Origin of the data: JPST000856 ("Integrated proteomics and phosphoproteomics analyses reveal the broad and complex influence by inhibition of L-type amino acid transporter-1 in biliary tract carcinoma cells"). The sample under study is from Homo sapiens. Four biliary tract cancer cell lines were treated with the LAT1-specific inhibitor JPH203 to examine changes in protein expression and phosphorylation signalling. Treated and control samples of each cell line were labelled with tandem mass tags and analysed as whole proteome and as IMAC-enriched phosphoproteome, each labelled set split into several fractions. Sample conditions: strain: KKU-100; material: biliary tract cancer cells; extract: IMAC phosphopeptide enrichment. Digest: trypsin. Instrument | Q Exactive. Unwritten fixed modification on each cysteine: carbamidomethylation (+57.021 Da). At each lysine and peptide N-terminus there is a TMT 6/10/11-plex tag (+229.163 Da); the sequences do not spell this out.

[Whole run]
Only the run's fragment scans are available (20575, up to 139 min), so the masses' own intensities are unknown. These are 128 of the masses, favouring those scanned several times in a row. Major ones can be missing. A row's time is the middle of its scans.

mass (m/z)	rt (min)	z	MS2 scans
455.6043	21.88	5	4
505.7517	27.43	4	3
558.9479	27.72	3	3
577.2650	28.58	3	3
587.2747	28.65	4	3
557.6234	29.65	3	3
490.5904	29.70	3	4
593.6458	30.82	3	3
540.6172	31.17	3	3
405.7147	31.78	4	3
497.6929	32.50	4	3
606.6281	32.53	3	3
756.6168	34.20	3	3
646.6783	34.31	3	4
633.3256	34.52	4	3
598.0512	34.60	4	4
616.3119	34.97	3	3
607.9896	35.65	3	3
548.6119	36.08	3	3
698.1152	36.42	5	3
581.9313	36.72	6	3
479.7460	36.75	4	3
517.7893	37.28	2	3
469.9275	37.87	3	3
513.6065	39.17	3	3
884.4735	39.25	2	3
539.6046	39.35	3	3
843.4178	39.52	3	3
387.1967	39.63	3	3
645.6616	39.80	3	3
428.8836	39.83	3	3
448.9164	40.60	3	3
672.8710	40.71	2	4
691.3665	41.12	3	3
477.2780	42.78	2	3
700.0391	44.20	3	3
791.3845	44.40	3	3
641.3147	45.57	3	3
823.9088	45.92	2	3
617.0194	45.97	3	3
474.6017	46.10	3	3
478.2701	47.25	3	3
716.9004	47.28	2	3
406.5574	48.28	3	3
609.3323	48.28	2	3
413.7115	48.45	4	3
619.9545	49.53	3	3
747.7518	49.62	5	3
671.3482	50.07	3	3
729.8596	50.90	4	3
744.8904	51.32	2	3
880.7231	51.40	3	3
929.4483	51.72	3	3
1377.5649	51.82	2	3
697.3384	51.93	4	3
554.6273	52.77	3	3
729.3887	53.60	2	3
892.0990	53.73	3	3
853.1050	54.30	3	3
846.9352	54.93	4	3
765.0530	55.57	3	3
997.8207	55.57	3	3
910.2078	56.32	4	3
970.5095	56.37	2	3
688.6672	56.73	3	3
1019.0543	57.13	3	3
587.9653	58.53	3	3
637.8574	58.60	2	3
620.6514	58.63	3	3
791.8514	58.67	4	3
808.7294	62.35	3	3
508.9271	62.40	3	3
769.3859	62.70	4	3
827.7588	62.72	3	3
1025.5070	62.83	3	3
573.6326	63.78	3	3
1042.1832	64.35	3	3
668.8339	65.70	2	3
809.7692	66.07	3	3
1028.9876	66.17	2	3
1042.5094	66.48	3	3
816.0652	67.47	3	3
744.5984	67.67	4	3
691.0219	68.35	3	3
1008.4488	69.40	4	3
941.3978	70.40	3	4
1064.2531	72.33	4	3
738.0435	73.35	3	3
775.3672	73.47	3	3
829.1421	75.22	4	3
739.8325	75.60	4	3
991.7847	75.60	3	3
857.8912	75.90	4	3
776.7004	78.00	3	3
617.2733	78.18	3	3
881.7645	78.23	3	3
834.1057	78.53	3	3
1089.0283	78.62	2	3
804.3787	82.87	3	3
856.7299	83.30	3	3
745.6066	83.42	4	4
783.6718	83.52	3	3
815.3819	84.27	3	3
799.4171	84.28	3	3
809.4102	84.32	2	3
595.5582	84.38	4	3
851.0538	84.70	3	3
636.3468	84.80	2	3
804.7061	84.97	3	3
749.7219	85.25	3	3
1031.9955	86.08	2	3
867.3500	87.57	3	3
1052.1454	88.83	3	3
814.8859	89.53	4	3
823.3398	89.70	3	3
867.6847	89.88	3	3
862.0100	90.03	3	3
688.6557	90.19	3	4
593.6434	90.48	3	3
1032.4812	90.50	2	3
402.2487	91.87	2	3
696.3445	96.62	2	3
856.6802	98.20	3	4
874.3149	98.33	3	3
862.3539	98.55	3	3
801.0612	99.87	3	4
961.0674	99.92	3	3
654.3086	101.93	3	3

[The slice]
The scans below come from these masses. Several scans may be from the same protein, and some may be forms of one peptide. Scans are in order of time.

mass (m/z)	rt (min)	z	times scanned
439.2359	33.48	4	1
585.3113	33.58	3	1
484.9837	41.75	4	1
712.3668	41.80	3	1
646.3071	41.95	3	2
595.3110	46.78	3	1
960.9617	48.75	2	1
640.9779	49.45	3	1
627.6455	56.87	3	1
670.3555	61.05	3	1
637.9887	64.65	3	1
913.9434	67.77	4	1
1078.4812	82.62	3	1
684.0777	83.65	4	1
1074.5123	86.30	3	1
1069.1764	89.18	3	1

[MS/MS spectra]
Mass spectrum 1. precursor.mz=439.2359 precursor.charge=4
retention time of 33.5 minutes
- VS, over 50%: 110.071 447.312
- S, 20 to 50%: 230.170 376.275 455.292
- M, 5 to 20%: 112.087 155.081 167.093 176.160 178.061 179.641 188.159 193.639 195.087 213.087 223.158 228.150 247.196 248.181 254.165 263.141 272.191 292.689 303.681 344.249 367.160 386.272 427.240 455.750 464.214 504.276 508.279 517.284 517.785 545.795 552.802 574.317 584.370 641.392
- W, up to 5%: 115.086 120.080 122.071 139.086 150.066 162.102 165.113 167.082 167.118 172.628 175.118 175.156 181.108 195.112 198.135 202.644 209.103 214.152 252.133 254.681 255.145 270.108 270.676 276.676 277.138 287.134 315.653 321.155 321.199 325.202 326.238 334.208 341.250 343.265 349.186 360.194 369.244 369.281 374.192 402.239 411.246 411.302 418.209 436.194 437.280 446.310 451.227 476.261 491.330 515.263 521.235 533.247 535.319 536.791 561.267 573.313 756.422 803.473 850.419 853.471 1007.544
Shortlist:
1. RS[+79.9663]PPPGPDGHAK, probability 0.99
Marked peaks: 110.07 = imm(H) | 112.09 = imm(R-NH3) | 155.08 = internal-PG | 167.09 = internal-GH-CO | 167.12 = internal-PP-CO | 181.11 = internal-HA-CO | 193.64 = b(1)^2 | 195.09 = internal-GH | 195.11 = internal-PP | 209.10 = internal-HA | 213.09 = internal-PD | 228.15 = b(2)-H3PO4^2 | 230.17 = whole tag | 252.13 = internal-PPG | 270.11 = internal-GPD | 276.68 = b(3)-H3PO4^2 | 277.14 = b(2)^2 | 292.69 = y(3)^2 | 321.20 = y(4)^2 | 325.20 = b(4)-H3PO4^2 | 349.19 = internal-PPPG | 367.16 = internal-PGPD | 374.19 = b(4)^2 | 376.28 = y(1) | 386.27 = b(1) | 402.24 = b(6)-H3PO4^2 | 427.24 = y(6)^2 | 447.31 = y(2) | 451.23 = b(6)^2 | 455.29 = b(2)-H3PO4 | 455.75 = y(7)^2 | 464.21 = internal-PPGPD | 504.28 = y(8)^2 | 508.28 = b(8)-H3PO4^2 | 521.24 = internal-PPGPDG | 536.79 = b(9)-H3PO4^2 | 552.80 = y(9)^2 | 561.27 = internal-PPPGPD | 584.37 = y(3) | 641.39 = y(4) | 756.42 = y(5) | 803.47 = b(6)-H3PO4 | 853.47 = y(6) | 1007.54 = y(8)

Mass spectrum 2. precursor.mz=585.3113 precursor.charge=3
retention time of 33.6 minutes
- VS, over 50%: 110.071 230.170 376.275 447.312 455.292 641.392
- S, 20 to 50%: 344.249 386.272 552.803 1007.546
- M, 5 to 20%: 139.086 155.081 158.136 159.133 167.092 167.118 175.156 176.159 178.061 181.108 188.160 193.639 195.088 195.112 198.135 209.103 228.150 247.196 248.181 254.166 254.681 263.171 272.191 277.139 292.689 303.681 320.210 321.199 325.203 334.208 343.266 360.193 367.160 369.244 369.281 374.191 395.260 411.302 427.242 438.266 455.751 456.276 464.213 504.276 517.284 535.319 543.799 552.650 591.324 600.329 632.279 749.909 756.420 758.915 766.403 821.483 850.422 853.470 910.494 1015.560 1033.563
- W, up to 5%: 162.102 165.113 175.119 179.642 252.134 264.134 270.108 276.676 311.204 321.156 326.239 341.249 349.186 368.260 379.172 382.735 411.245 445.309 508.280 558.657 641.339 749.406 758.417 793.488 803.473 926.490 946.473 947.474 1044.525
The same neutral mass as scan 1, in a different charge state and at about the same time. The peaks in common include that scan's y(4)^2, y(5), y(6), y(6)^2, y(7)^2, y(8), y(8)^2 and y(9)^2.
Shortlist:
1. RS[+79.9663]PPPGPDGHAK, probability 0.99
Marked peaks: 110.07 = imm(H) | 155.08 = internal-PG | 167.09 = internal-GH-CO | 167.12 = internal-PP-CO | 181.11 = internal-HA-CO | 193.64 = b(1)^2 | 195.09 = internal-GH | 195.11 = internal-PP | 209.10 = internal-HA | 228.15 = b(2)-H3PO4^2 | 230.17 = whole tag | 252.13 = internal-PPG | 270.11 = internal-GPD | 276.68 = b(3)-H3PO4^2 | 277.14 = b(2)^2 | 292.69 = y(3)^2 | 321.20 = y(4)^2 | 325.20 = b(4)-H3PO4^2 | 349.19 = internal-PPPG | 367.16 = internal-PGPD | 374.19 = b(4)^2 | 376.28 = y(1) | 386.27 = b(1) | 427.24 = y(6)^2 | 447.31 = y(2) | 455.29 = b(2)-H3PO4 | 455.75 = y(7)^2 | 464.21 = internal-PPGPD | 504.28 = y(8)^2 | 508.28 = b(8)-H3PO4^2 | 543.80 = y(9)-H2O^2 | 552.65 = precursor-H3PO4^3 | 552.80 = y(9)^2 | 641.39 = y(4) | 756.42 = y(5) | 803.47 = b(6)-H3PO4 | 853.47 = y(6) | 910.49 = y(7) | 1007.55 = y(8) | 1015.56 = b(8)-H3PO4

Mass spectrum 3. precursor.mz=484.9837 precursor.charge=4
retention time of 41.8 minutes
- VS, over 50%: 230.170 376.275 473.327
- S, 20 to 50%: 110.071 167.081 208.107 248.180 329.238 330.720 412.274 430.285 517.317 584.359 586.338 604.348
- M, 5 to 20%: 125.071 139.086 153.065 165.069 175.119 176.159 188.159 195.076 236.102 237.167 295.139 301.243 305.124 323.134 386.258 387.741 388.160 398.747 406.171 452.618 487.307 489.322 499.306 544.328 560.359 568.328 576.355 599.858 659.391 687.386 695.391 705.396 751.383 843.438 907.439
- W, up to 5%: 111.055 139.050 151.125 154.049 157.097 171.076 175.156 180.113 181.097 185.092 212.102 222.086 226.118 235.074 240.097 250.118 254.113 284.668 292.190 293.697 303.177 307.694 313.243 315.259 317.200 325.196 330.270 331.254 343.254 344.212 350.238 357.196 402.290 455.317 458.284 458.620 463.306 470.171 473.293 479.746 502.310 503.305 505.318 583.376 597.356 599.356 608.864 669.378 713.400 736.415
Shortlist:
1. VTSSM[+15.9949]SS[+79.9663]PSM[+15.9949]QPK, probability 0.75
2. VTSSM[+15.9949]S[+79.9663]SPSM[+15.9949]QPK, probability 0.15
3. VTSSM[+15.9949]SSPS[+79.9663]M[+15.9949]QPK, probability 0.10
Marked peaks for the leading candidate: 157.10 = internal-PS-CO | 167.08 = internal-PS-H2O | 185.09 = internal-PS | 226.12 = internal-QP | 230.17 = whole tag | 235.07 = internal-SM[+15.9949] | 237.17 = y(2)^2 | 301.24 = a(1) | 329.24 = b(1) | 376.28 = y(1) | 402.29 = a(2) | 412.27 = b(2)-H2O | 430.29 = b(2) | 455.32 = y(2)-H2O | 473.33 = y(2) | 489.32 = a(3) | 499.31 = b(3)-H2O | 517.32 = b(3) | 576.36 = a(4) | 583.38 = y(3)-H2O | 584.36 = y(3)-NH3 | 586.34 = b(4)-H2O | 604.35 = b(4) | 687.39 = b(5)-CH4SO | 751.38 = b(5) | 907.44 = b(7)-H3PO4

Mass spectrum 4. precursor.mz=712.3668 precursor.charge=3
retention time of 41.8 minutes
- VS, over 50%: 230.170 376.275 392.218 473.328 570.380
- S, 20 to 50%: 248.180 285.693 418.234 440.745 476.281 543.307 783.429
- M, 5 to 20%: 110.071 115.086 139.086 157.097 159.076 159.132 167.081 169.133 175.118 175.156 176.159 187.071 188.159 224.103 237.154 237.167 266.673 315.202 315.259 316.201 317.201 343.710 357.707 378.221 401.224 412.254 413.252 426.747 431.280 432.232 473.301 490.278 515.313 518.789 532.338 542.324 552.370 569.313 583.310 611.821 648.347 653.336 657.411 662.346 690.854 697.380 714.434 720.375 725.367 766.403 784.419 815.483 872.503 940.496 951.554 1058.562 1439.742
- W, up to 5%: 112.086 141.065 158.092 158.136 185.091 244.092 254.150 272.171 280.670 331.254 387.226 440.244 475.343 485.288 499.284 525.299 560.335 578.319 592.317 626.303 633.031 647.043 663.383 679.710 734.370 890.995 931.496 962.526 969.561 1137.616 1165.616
Shortlist:
1. SRSPGS[+79.9663]PVGEGTGSPPK, probability 0.99
Marked peaks: 112.09 = imm(R-NH3) | 141.07 = internal-GT-H2O | 157.10 = internal-VG | 159.08 = internal-GT | 167.08 = internal-SP-H2O | 185.09 = internal-SP | 187.07 = internal-GE | 230.17 = whole tag | 237.15 = b(2)^2 | 237.17 = y(2)^2 | 244.09 = internal-GEG | 254.15 = internal-PVG | 280.67 = b(3)^2 | 285.69 = y(3)^2 | 317.20 = b(1) | 357.71 = b(5)^2 | 376.28 = y(1) | 392.22 = b(6)-H3PO4^2 | 440.75 = b(7)-H3PO4^2 | 473.30 = b(2) | 473.33 = y(2) | 490.28 = b(8)-H3PO4^2 | 518.79 = b(9)-H3PO4^2 | 532.34 = a(3) | 542.32 = b(3)-H2O | 543.31 = b(3)-NH3 | 552.37 = y(3)-H2O | 560.34 = b(3) | 570.38 = y(3) | 583.31 = b(10)-H3PO4^2 | 611.82 = b(11)-H3PO4^2 | 657.41 = y(4) | 662.35 = b(12)-H3PO4^2 | 679.71 = precursor-H3PO4^3 | 690.85 = b(13)-H3PO4^2 | 697.38 = b(5)-NH3 | 714.43 = y(5) | 734.37 = b(14)-H3PO4^2 | 783.43 = b(6)-H3PO4 | 815.48 = y(6) | 872.50 = y(7) | 1058.56 = y(9) | 1165.62 = b(10)-H3PO4

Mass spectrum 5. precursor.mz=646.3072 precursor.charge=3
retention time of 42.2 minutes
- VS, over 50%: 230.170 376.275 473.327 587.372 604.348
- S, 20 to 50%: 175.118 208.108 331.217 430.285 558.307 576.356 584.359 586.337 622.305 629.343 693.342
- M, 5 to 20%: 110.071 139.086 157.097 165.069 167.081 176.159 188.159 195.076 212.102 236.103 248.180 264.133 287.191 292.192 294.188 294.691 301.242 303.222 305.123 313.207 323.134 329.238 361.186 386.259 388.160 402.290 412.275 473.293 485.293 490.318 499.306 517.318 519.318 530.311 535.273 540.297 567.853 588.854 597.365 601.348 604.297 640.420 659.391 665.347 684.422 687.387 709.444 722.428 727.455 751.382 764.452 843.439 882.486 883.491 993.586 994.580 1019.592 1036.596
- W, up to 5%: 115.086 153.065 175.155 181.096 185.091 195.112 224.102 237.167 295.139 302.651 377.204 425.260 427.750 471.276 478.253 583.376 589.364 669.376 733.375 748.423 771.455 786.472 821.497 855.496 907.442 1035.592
Shortlist:
1. VTSSM[+15.9949]SS[+79.9663]PSM[+15.9949]QPK, probability 0.75
2. VTSSM[+15.9949]S[+79.9663]SPSM[+15.9949]QPK, probability 0.10
3. VTSSM[+15.9949]SSPS[+79.9663]M[+15.9949]QPK, probability 0.10
Marked peaks for the leading candidate: 230.17 = whole tag | 237.17 = y(2)^2 | 301.24 = a(1) | 329.24 = b(1) | 376.28 = y(1) | 402.29 = a(2) | 412.28 = b(2)-H2O | 430.29 = b(2) | 473.33 = y(2) | 499.31 = b(3)-H2O | 517.32 = b(3) | 576.36 = a(4) | 583.38 = y(3)-H2O | 584.36 = y(3)-NH3 | 586.34 = b(4)-H2O | 604.35 = b(4) | 684.42 = y(4)-CH4SO | 687.39 = b(5)-CH4SO | 733.38 = b(5)-H2O | 748.42 = y(4) | 751.38 = b(5) | 771.46 = y(5)-CH4SO | 907.44 = b(7)-H3PO4

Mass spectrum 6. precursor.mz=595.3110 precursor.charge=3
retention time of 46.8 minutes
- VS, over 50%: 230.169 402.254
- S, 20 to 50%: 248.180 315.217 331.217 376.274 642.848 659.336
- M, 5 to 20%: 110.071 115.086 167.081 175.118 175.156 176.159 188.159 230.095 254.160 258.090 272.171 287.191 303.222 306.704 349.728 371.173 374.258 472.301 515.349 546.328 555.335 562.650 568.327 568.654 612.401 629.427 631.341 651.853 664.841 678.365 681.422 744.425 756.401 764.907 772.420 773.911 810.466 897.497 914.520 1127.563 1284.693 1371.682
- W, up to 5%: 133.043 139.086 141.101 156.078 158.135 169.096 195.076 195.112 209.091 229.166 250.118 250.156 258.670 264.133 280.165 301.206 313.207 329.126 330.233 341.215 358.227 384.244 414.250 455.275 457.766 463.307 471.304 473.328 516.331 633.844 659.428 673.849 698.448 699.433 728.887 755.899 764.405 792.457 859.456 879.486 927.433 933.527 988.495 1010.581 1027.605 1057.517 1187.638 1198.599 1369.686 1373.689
Shortlist:
1. TAPCISES[+79.9663]PRK, probability 0.99
Marked peaks: 133.04 = imm(C(cam)) | 230.17 = whole tag | 303.22 = a(1) | 306.70 = y(3)-NH3^2 | 315.22 = y(3)^2 | 329.13 = internal-APC | 331.22 = b(1) | 349.73 = y(4)-H3PO4^2 | 371.17 = internal-PCI | 374.26 = a(2) | 376.27 = y(1) | 384.24 = b(2)-H2O | 402.25 = b(2) | 414.25 = y(5)-H3PO4^2 | 457.77 = y(6)-H3PO4^2 | 515.35 = y(2)-NH3 | 562.65 = precursor-H3PO4^3 | 612.40 = y(3)-NH3 | 629.43 = y(3) | 631.34 = a(4) | 642.85 = y(9)-H3PO4^2 | 659.34 = b(4) | 678.37 = y(10)-H3PO4^2 | 698.45 = y(4)-H3PO4 | 744.43 = a(5) | 772.42 = b(5) | 859.46 = b(6) | 914.52 = y(6)-H3PO4 | 988.50 = b(7) | 1027.61 = y(7)-H3PO4 | 1057.52 = b(8)-H3PO4 | 1187.64 = y(8)-H3PO4 | 1284.69 = y(9)-H3PO4

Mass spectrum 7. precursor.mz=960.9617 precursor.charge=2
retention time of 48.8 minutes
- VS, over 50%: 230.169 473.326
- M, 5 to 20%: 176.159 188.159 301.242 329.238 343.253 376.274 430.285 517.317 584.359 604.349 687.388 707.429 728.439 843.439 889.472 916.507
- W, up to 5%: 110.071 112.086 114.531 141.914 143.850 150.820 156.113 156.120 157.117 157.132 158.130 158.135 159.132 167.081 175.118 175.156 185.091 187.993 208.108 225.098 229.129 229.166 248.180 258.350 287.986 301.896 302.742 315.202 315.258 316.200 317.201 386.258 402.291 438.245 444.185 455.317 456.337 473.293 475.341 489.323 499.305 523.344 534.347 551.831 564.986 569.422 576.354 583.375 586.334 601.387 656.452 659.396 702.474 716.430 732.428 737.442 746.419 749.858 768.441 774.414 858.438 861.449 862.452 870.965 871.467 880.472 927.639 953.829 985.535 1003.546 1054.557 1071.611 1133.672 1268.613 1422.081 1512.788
Shortlist:
1. VTSSM[+15.9949]S[+79.9663]SPSMQPK, probability 0.65
2. VTSSM[+15.9949]SS[+79.9663]PSMQPK, probability 0.30
Marked peaks for the leading candidate: 230.17 = whole tag | 301.24 = a(1) | 329.24 = b(1) | 376.27 = y(1) | 402.29 = a(2) | 430.29 = b(2) | 455.32 = y(2)-H2O | 473.33 = y(2) | 489.32 = a(3) | 499.31 = b(3)-H2O | 517.32 = b(3) | 576.35 = a(4) | 583.38 = y(3)-H2O | 584.36 = y(3)-NH3 | 586.33 = b(4)-H2O | 601.39 = y(3) | 604.35 = b(4) | 687.39 = b(5)-CH4SO | 732.43 = y(4) | 916.51 = y(6) | 985.54 = y(7)-H2O | 1003.55 = y(7)

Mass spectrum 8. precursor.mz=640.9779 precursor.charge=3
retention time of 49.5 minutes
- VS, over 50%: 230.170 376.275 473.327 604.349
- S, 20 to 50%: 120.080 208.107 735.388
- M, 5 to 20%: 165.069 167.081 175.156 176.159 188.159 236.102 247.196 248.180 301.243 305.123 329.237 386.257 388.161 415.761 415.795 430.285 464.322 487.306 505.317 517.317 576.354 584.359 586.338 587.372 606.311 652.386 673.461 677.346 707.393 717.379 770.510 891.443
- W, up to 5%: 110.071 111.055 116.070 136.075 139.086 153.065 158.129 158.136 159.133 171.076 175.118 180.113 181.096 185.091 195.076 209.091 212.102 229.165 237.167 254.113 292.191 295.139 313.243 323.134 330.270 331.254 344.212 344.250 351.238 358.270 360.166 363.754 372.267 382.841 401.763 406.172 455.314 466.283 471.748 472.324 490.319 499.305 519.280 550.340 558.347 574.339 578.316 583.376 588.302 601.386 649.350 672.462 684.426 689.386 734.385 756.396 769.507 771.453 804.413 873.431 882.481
Shortlist:
1. VTSSMSS[+79.9663]PSM[+15.9949]QPK, probability 0.80
2. VTSSMS[+79.9663]SPSM[+15.9949]QPK, probability 0.15
3. VTSSMSSPS[+79.9663]M[+15.9949]QPK, probability 0.05
Marked peaks for the leading candidate: 230.17 = whole tag | 237.17 = y(2)^2 | 301.24 = a(1) | 329.24 = b(1) | 376.28 = y(1) | 430.29 = b(2) | 455.31 = y(2)-H2O | 473.33 = y(2) | 499.31 = b(3)-H2O | 517.32 = b(3) | 576.35 = a(4) | 583.38 = y(3)-H2O | 584.36 = y(3)-NH3 | 586.34 = b(4)-H2O | 601.39 = y(3) | 604.35 = b(4) | 684.43 = y(4)-CH4SO | 707.39 = a(5) | 717.38 = b(5)-H2O | 735.39 = b(5) | 771.45 = y(5)-CH4SO | 804.41 = b(6)-H2O | 891.44 = b(7)-H3PO4

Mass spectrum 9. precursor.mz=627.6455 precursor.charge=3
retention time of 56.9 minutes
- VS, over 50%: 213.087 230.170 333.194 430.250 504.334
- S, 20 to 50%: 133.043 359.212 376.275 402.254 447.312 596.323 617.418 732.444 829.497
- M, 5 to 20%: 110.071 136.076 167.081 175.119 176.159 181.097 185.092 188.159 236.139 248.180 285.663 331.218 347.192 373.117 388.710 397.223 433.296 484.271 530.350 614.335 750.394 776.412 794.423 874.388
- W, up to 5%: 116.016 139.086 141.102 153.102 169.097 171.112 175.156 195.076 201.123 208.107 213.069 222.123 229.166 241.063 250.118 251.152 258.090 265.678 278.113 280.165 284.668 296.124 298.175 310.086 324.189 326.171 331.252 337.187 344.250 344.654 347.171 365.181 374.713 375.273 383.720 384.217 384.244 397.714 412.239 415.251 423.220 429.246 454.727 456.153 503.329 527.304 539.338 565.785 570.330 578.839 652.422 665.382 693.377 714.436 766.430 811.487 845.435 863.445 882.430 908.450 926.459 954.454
Shortlist:
1. EAPS[+79.9663]PTCPDLGAK, probability 0.95
Marked peaks: 133.04 = imm(C(cam)) | 141.10 = internal-AP-CO | 169.10 = internal-AP | 171.11 = internal-LG | 185.09 = internal-PD-CO | 213.09 = internal-PD | 230.17 = whole tag | 258.09 = internal-CP | 326.17 = internal-PDL | 331.22 = a(1) | 359.21 = b(1) | 373.12 = internal-CPD | 376.28 = y(1) | 402.25 = a(2) | 412.24 = b(2)-H2O | 415.25 = y(6)^2 | 430.25 = b(2) | 447.31 = y(2) | 504.33 = y(3) | 527.30 = b(3) | 596.32 = b(4)-H3PO4 | 617.42 = y(4) | 693.38 = b(5)-H3PO4 | 714.44 = y(5)-H2O | 732.44 = y(5) | 794.42 = b(6)-H3PO4 | 811.49 = y(6)-H2O | 829.50 = y(6) | 874.39 = b(6)-H2O | 954.45 = b(7)-H3PO4

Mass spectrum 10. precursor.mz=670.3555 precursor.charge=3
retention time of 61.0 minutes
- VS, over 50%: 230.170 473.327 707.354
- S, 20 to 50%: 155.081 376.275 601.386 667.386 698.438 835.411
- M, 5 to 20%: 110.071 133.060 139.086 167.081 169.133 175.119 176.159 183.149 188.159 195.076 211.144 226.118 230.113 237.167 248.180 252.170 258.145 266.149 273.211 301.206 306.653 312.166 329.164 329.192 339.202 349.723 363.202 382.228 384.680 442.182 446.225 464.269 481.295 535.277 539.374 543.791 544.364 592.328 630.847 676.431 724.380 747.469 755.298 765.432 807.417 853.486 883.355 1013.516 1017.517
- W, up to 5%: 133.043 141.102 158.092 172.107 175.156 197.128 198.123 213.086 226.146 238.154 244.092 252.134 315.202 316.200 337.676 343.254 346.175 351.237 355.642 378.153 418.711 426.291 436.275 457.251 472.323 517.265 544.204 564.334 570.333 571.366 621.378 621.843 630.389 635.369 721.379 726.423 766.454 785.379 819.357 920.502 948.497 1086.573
Shortlist:
1. AYQDQIS[+79.9663]PVPGAPK, probability 0.99
Marked peaks: 226.12 = internal-PGA | 230.17 = whole tag | 237.17 = y(2)^2 | 273.21 = a(1) | 301.21 = b(1) | 349.72 = y(5)^2 | 376.28 = y(1) | 436.28 = a(2) | 464.27 = b(2) | 473.33 = y(2) | 544.36 = y(3) | 564.33 = a(3) | 592.33 = b(3) | 601.39 = y(4) | 698.44 = y(5) | 707.35 = b(4) | 807.42 = a(5) | 835.41 = b(5) | 920.50 = a(6) | 948.50 = b(6) | 1017.52 = b(7)-H3PO4

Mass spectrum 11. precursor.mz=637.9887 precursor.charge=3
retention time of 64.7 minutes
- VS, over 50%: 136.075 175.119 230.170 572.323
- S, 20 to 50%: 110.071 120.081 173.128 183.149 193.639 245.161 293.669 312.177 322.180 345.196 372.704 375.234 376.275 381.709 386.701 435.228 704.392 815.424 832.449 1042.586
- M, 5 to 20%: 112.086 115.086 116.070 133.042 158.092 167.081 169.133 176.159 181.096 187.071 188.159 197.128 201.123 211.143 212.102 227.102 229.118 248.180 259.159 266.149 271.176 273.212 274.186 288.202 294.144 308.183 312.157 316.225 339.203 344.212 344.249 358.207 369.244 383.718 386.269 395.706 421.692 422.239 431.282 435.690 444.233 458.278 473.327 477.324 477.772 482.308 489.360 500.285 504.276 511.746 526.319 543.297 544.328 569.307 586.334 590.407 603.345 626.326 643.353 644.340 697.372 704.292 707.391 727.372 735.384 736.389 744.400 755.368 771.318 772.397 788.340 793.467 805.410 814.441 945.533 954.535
Shortlist:
1. RMS[+79.9663]GEPIQTVESIR, probability 0.99
Marked peaks: 112.09 = imm(R-NH3) | 158.09 = y(1)-NH3 | 175.12 = y(1) | 193.64 = b(1)^2 | 230.17 = whole tag | 259.16 = b(2)^2 | 271.18 = y(2)-NH3 | 288.20 = y(2) | 293.67 = b(3)-H3PO4^2 | 322.18 = b(4)-H3PO4^2 | 339.20 = internal-PIQ | 358.21 = y(3)-NH3 | 375.23 = y(3) | 386.27 = b(1) | 386.70 = b(5)-H3PO4^2 | 435.23 = b(6)-H3PO4^2 | 435.69 = b(5)^2 | 500.29 = b(2)-NH3 | 504.28 = y(4) | 586.33 = b(3)-H3PO4 | 603.35 = y(5) | 643.35 = b(4)-H3PO4 | 704.39 = y(6) | 772.40 = b(5)-H3PO4 | 814.44 = y(7)-H2O | 815.42 = y(7)-NH3 | 832.45 = y(7) | 945.53 = y(8) | 1042.59 = y(9)

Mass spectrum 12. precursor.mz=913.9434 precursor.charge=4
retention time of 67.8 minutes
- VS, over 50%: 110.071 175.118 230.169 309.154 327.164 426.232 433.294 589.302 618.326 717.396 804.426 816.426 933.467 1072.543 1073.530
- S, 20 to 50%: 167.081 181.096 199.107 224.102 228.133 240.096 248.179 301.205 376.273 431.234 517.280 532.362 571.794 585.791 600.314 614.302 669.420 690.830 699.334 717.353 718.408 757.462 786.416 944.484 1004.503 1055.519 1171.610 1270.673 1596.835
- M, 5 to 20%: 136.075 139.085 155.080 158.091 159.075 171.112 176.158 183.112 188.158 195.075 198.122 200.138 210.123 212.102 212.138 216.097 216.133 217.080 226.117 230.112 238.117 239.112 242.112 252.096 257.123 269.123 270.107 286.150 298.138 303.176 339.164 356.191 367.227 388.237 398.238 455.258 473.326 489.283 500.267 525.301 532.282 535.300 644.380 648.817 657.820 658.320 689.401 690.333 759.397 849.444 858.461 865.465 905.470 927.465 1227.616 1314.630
Shortlist:
1. ASETVSEAS[+79.9663]PGSTASQTGVPTQVVQQVQGTQQR, probability 0.99
Marked peaks: 155.08 = internal-PG | 158.09 = y(1)-NH3 | 159.08 = internal-AS | 171.11 = internal-PT-CO | 175.12 = y(1) | 181.10 = internal-PT-H2O | 199.11 = internal-PT | 200.14 = internal-QV-CO | 212.10 = internal-QT-H2O | 216.10 = internal-SQ | 217.08 = internal-SE | 224.10 = internal-PGS-H2O | 228.13 = internal-QV | 230.11 = internal-QT | 230.17 = whole tag | 242.11 = internal-PGS | 257.12 = internal-QQ | 286.15 = y(2)-NH3 | 301.21 = b(1) | 303.18 = y(2) | 309.15 = internal-PTQ-H2O | 327.16 = internal-PTQ | 356.19 = internal-VQQ | 388.24 = b(2) | 426.23 = internal-VPTQ | 431.23 = y(3) | 455.26 = internal-QVVQ | 489.28 = a(3) | 517.28 = b(3) | 525.30 = internal-PTQVV | 532.28 = y(4) | 589.30 = y(5) | 600.31 = b(4)-H2O | 618.33 = b(4) | 689.40 = a(5) | 717.35 = y(6) | 717.40 = b(5) | 786.42 = b(6)-H2O | 804.43 = b(6) | 816.43 = y(7) | 905.47 = a(7) | 927.47 = y(8)-NH3 | 933.47 = b(7) | 944.48 = y(8) | 1004.50 = b(8) | 1055.52 = y(9)-NH3 | 1072.54 = y(9) | 1073.53 = b(9)-H3PO4 | 1171.61 = y(10) | 1270.67 = y(11) | 1314.63 = b(12)-H3PO4 | 1596.84 = y(14)

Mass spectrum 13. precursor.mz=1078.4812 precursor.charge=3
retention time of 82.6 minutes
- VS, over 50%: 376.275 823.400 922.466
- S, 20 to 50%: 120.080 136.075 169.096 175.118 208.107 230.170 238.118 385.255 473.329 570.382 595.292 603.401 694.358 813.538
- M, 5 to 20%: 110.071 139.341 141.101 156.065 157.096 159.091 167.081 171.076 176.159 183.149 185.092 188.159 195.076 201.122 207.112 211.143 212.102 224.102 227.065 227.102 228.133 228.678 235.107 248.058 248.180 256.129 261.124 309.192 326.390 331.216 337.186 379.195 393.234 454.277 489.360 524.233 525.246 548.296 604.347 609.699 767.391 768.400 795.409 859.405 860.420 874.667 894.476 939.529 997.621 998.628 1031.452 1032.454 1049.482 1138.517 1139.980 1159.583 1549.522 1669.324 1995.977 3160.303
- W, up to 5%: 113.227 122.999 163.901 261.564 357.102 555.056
Shortlist:
1. YSDVEVPASVTGYSFASDGDSGTCS[+79.9663]PLR, probability 0.80
Marked peaks: 120.08 = imm(F) | 136.08 = imm(Y) | 175.12 = y(1) | 230.17 = whole tag | 238.12 = internal-PAS-H2O | 256.13 = internal-PAS | 385.26 = y(3) | 393.23 = b(1) | 454.28 = y(4)-H3PO4 | 595.29 = b(3) | 694.36 = b(4) | 795.41 = a(5) | 823.40 = b(5) | 859.41 = y(8)-H3PO4 | 894.48 = a(6) | 922.47 = b(6) | 1031.45 = y(10)-H3PO4 | 1032.45 = y(10)-H3PO4 isotope | 1159.58 = b(9)-H2O

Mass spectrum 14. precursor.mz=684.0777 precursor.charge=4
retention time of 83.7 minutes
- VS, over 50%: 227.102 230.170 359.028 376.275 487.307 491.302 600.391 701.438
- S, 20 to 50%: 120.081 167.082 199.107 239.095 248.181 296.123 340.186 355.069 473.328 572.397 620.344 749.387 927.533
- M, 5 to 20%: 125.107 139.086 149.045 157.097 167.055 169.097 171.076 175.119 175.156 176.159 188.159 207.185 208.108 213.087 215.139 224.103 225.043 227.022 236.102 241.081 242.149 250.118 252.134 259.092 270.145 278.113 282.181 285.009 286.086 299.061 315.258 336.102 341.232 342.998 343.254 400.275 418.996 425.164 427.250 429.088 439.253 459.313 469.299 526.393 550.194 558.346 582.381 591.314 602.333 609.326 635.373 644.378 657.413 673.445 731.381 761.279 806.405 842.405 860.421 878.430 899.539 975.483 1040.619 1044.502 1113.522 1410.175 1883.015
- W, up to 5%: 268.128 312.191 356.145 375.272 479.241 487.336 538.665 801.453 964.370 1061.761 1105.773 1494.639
Shortlist:
1. LGSLTPEIVST[+79.9663]PSS[+79.9663]PEEEDK, probability 0.45
2. LGSLTPEIVSTPS[+79.9663]S[+79.9663]PEEEDK, probability 0.15
3. LGSLTPEIVS[+79.9663]TPSS[+79.9663]PEEEDK, probability 0.15
4. LGSLTPEIVS[+79.9663]T[+79.9663]PSSPEEEDK, probability 0.10
Marked peaks for the leading candidate: 230.17 = whole tag | 312.19 = internal-LTP | 315.26 = a(1) | 340.19 = internal-PEI | 343.25 = b(1) | 356.15 = internal-PEE | 376.28 = y(1) | 400.28 = b(2) | 439.25 = internal-PEIV | 459.31 = a(3) | 469.30 = b(3)-H2O | 479.24 = y(6)-H2O^2 | 487.31 = b(3) | 491.30 = y(2) | 572.40 = a(4) | 582.38 = b(4)-H2O | 600.39 = b(4) | 602.33 = y(3)-H2O | 620.34 = y(3) | 673.45 = a(5) | 701.44 = b(5) | 731.38 = y(4)-H2O | 749.39 = y(4) | 860.42 = y(5)-H2O | 878.43 = y(5) | 899.54 = a(7) | 927.53 = b(7) | 975.48 = y(6) | 1040.62 = b(8) | 1044.50 = y(7)-H3PO4

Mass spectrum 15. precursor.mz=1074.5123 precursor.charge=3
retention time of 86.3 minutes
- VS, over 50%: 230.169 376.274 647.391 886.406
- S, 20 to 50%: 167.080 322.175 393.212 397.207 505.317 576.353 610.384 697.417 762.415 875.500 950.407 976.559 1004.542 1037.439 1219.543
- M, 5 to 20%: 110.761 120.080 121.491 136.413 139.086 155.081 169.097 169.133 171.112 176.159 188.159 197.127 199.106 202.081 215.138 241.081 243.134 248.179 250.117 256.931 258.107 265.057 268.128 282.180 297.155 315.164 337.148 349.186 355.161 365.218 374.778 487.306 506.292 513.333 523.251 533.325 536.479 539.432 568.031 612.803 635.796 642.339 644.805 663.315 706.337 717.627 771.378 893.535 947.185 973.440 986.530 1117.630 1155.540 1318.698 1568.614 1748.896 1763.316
Shortlist:
1. M[+15.9949]TNNEDSLS[+79.9663]PTSSTLSNLELDAAEK, probability 0.85
Marked peaks: 230.17 = whole tag | 258.11 = internal-DAA | 297.16 = internal-LSN-H2O | 315.16 = internal-LSN | 376.27 = y(1) | 487.31 = y(2)-H2O | 505.32 = y(2) | 576.35 = y(3) | 642.34 = b(4)-CH4SO | 647.39 = y(4) | 706.34 = b(4) | 762.42 = y(5) | 771.38 = b(5)-CH4SO | 875.50 = y(6) | 886.41 = b(6)-CH4SO | 950.41 = b(6) | 973.44 = b(7)-CH4SO | 986.53 = y(7)-H2O | 1004.54 = y(7) | 1037.44 = b(7) | 1117.63 = y(8) | 1219.54 = b(9)-H3PO4 | 1318.70 = y(10)

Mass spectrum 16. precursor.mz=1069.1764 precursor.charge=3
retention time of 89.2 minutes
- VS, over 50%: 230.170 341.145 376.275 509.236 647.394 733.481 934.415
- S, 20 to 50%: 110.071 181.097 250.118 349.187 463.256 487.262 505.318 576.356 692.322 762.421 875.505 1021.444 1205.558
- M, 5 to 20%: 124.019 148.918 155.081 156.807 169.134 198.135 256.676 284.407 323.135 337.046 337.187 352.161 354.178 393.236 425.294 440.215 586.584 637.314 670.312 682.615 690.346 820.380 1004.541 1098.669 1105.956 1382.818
Relative to scan 15, this peptide measures about 16.01 Da lighter. The peaks in common include scan 15's y(1), y(2), y(3), y(4), y(5), y(6) and y(7). Moved by the same mass: scan 15's b(6) to 934.42, b(7) to 1021.44.
Shortlist:
1. MTNNEDSLS[+79.9663]PTSSTLSNLELDAAEK, probability 0.55
2. MTNNEDSLSPTSSTLS[+79.9663]NLELDAAEK, probability 0.10
3. MTNNEDSLSPTSST[+79.9663]LSNLELDAAEK, probability 0.05
4. MTNNEDSLSPTS[+79.9663]STLSNLELDAAEK, probability 0.05
Marked peaks for the leading candidate: 230.17 = whole tag | 376.28 = y(1) | 505.32 = y(2) | 576.36 = y(3) | 647.39 = y(4) | 690.35 = b(4) | 762.42 = y(5) | 875.51 = y(6) | 934.42 = b(6) | 1004.54 = y(7) | 1021.44 = b(7)

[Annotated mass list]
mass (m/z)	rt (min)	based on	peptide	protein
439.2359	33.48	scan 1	RS[+79.9663]PPPGPDGHAK	WDR4
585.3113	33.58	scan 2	RS[+79.9663]PPPGPDGHAK	WDR4
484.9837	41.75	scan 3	VTSSM[+15.9949]SS[+79.9663]PSM[+15.9949]QPK (site uncertain)	PPFIA1
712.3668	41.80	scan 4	SRSPGS[+79.9663]PVGEGTGSPPK	ADD1
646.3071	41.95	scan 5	VTSSM[+15.9949]SS[+79.9663]PSM[+15.9949]QPK (site uncertain)	PPFIA1
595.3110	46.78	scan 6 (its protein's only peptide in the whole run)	TAPCISES[+79.9663]PRK	GAS2L3 (rests on one peptide)
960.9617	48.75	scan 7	VTSSM[+15.9949]S[+79.9663]SPSMQPK (site uncertain)	PPFIA1
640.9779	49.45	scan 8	VTSSMSS[+79.9663]PSM[+15.9949]QPK (site uncertain)	PPFIA1
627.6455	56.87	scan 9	EAPS[+79.9663]PTCPDLGAK	CBX4
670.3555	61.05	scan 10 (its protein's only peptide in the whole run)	AYQDQIS[+79.9663]PVPGAPK	MRTFA (rests on one peptide)
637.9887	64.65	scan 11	RMS[+79.9663]GEPIQTVESIR	RPRD2
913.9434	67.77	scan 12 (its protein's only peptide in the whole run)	ASETVSEAS[+79.9663]PGSTASQTGVPTQVVQQVQGTQQR	RFX1 (rests on one peptide)
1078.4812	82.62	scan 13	YSDVEVPASVTGYSFASDGDSGTCS[+79.9663]PLR (uncertain)	ADD1, if the peptide is right
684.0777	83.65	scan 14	LGSLTPEIVST[+79.9663]PSS[+79.9663]PEEEDK (site uncertain)	UBXN2B
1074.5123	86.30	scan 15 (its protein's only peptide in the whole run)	M[+15.9949]TNNEDSLS[+79.9663]PTSSTLSNLELDAAEK	MRTFB (rests on one peptide)
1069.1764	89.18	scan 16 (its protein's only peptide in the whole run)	MTNNEDSLS[+79.9663]PTSSTLSNLELDAAEK (uncertain)	MRTFB, if the peptide is right (rests on one peptide)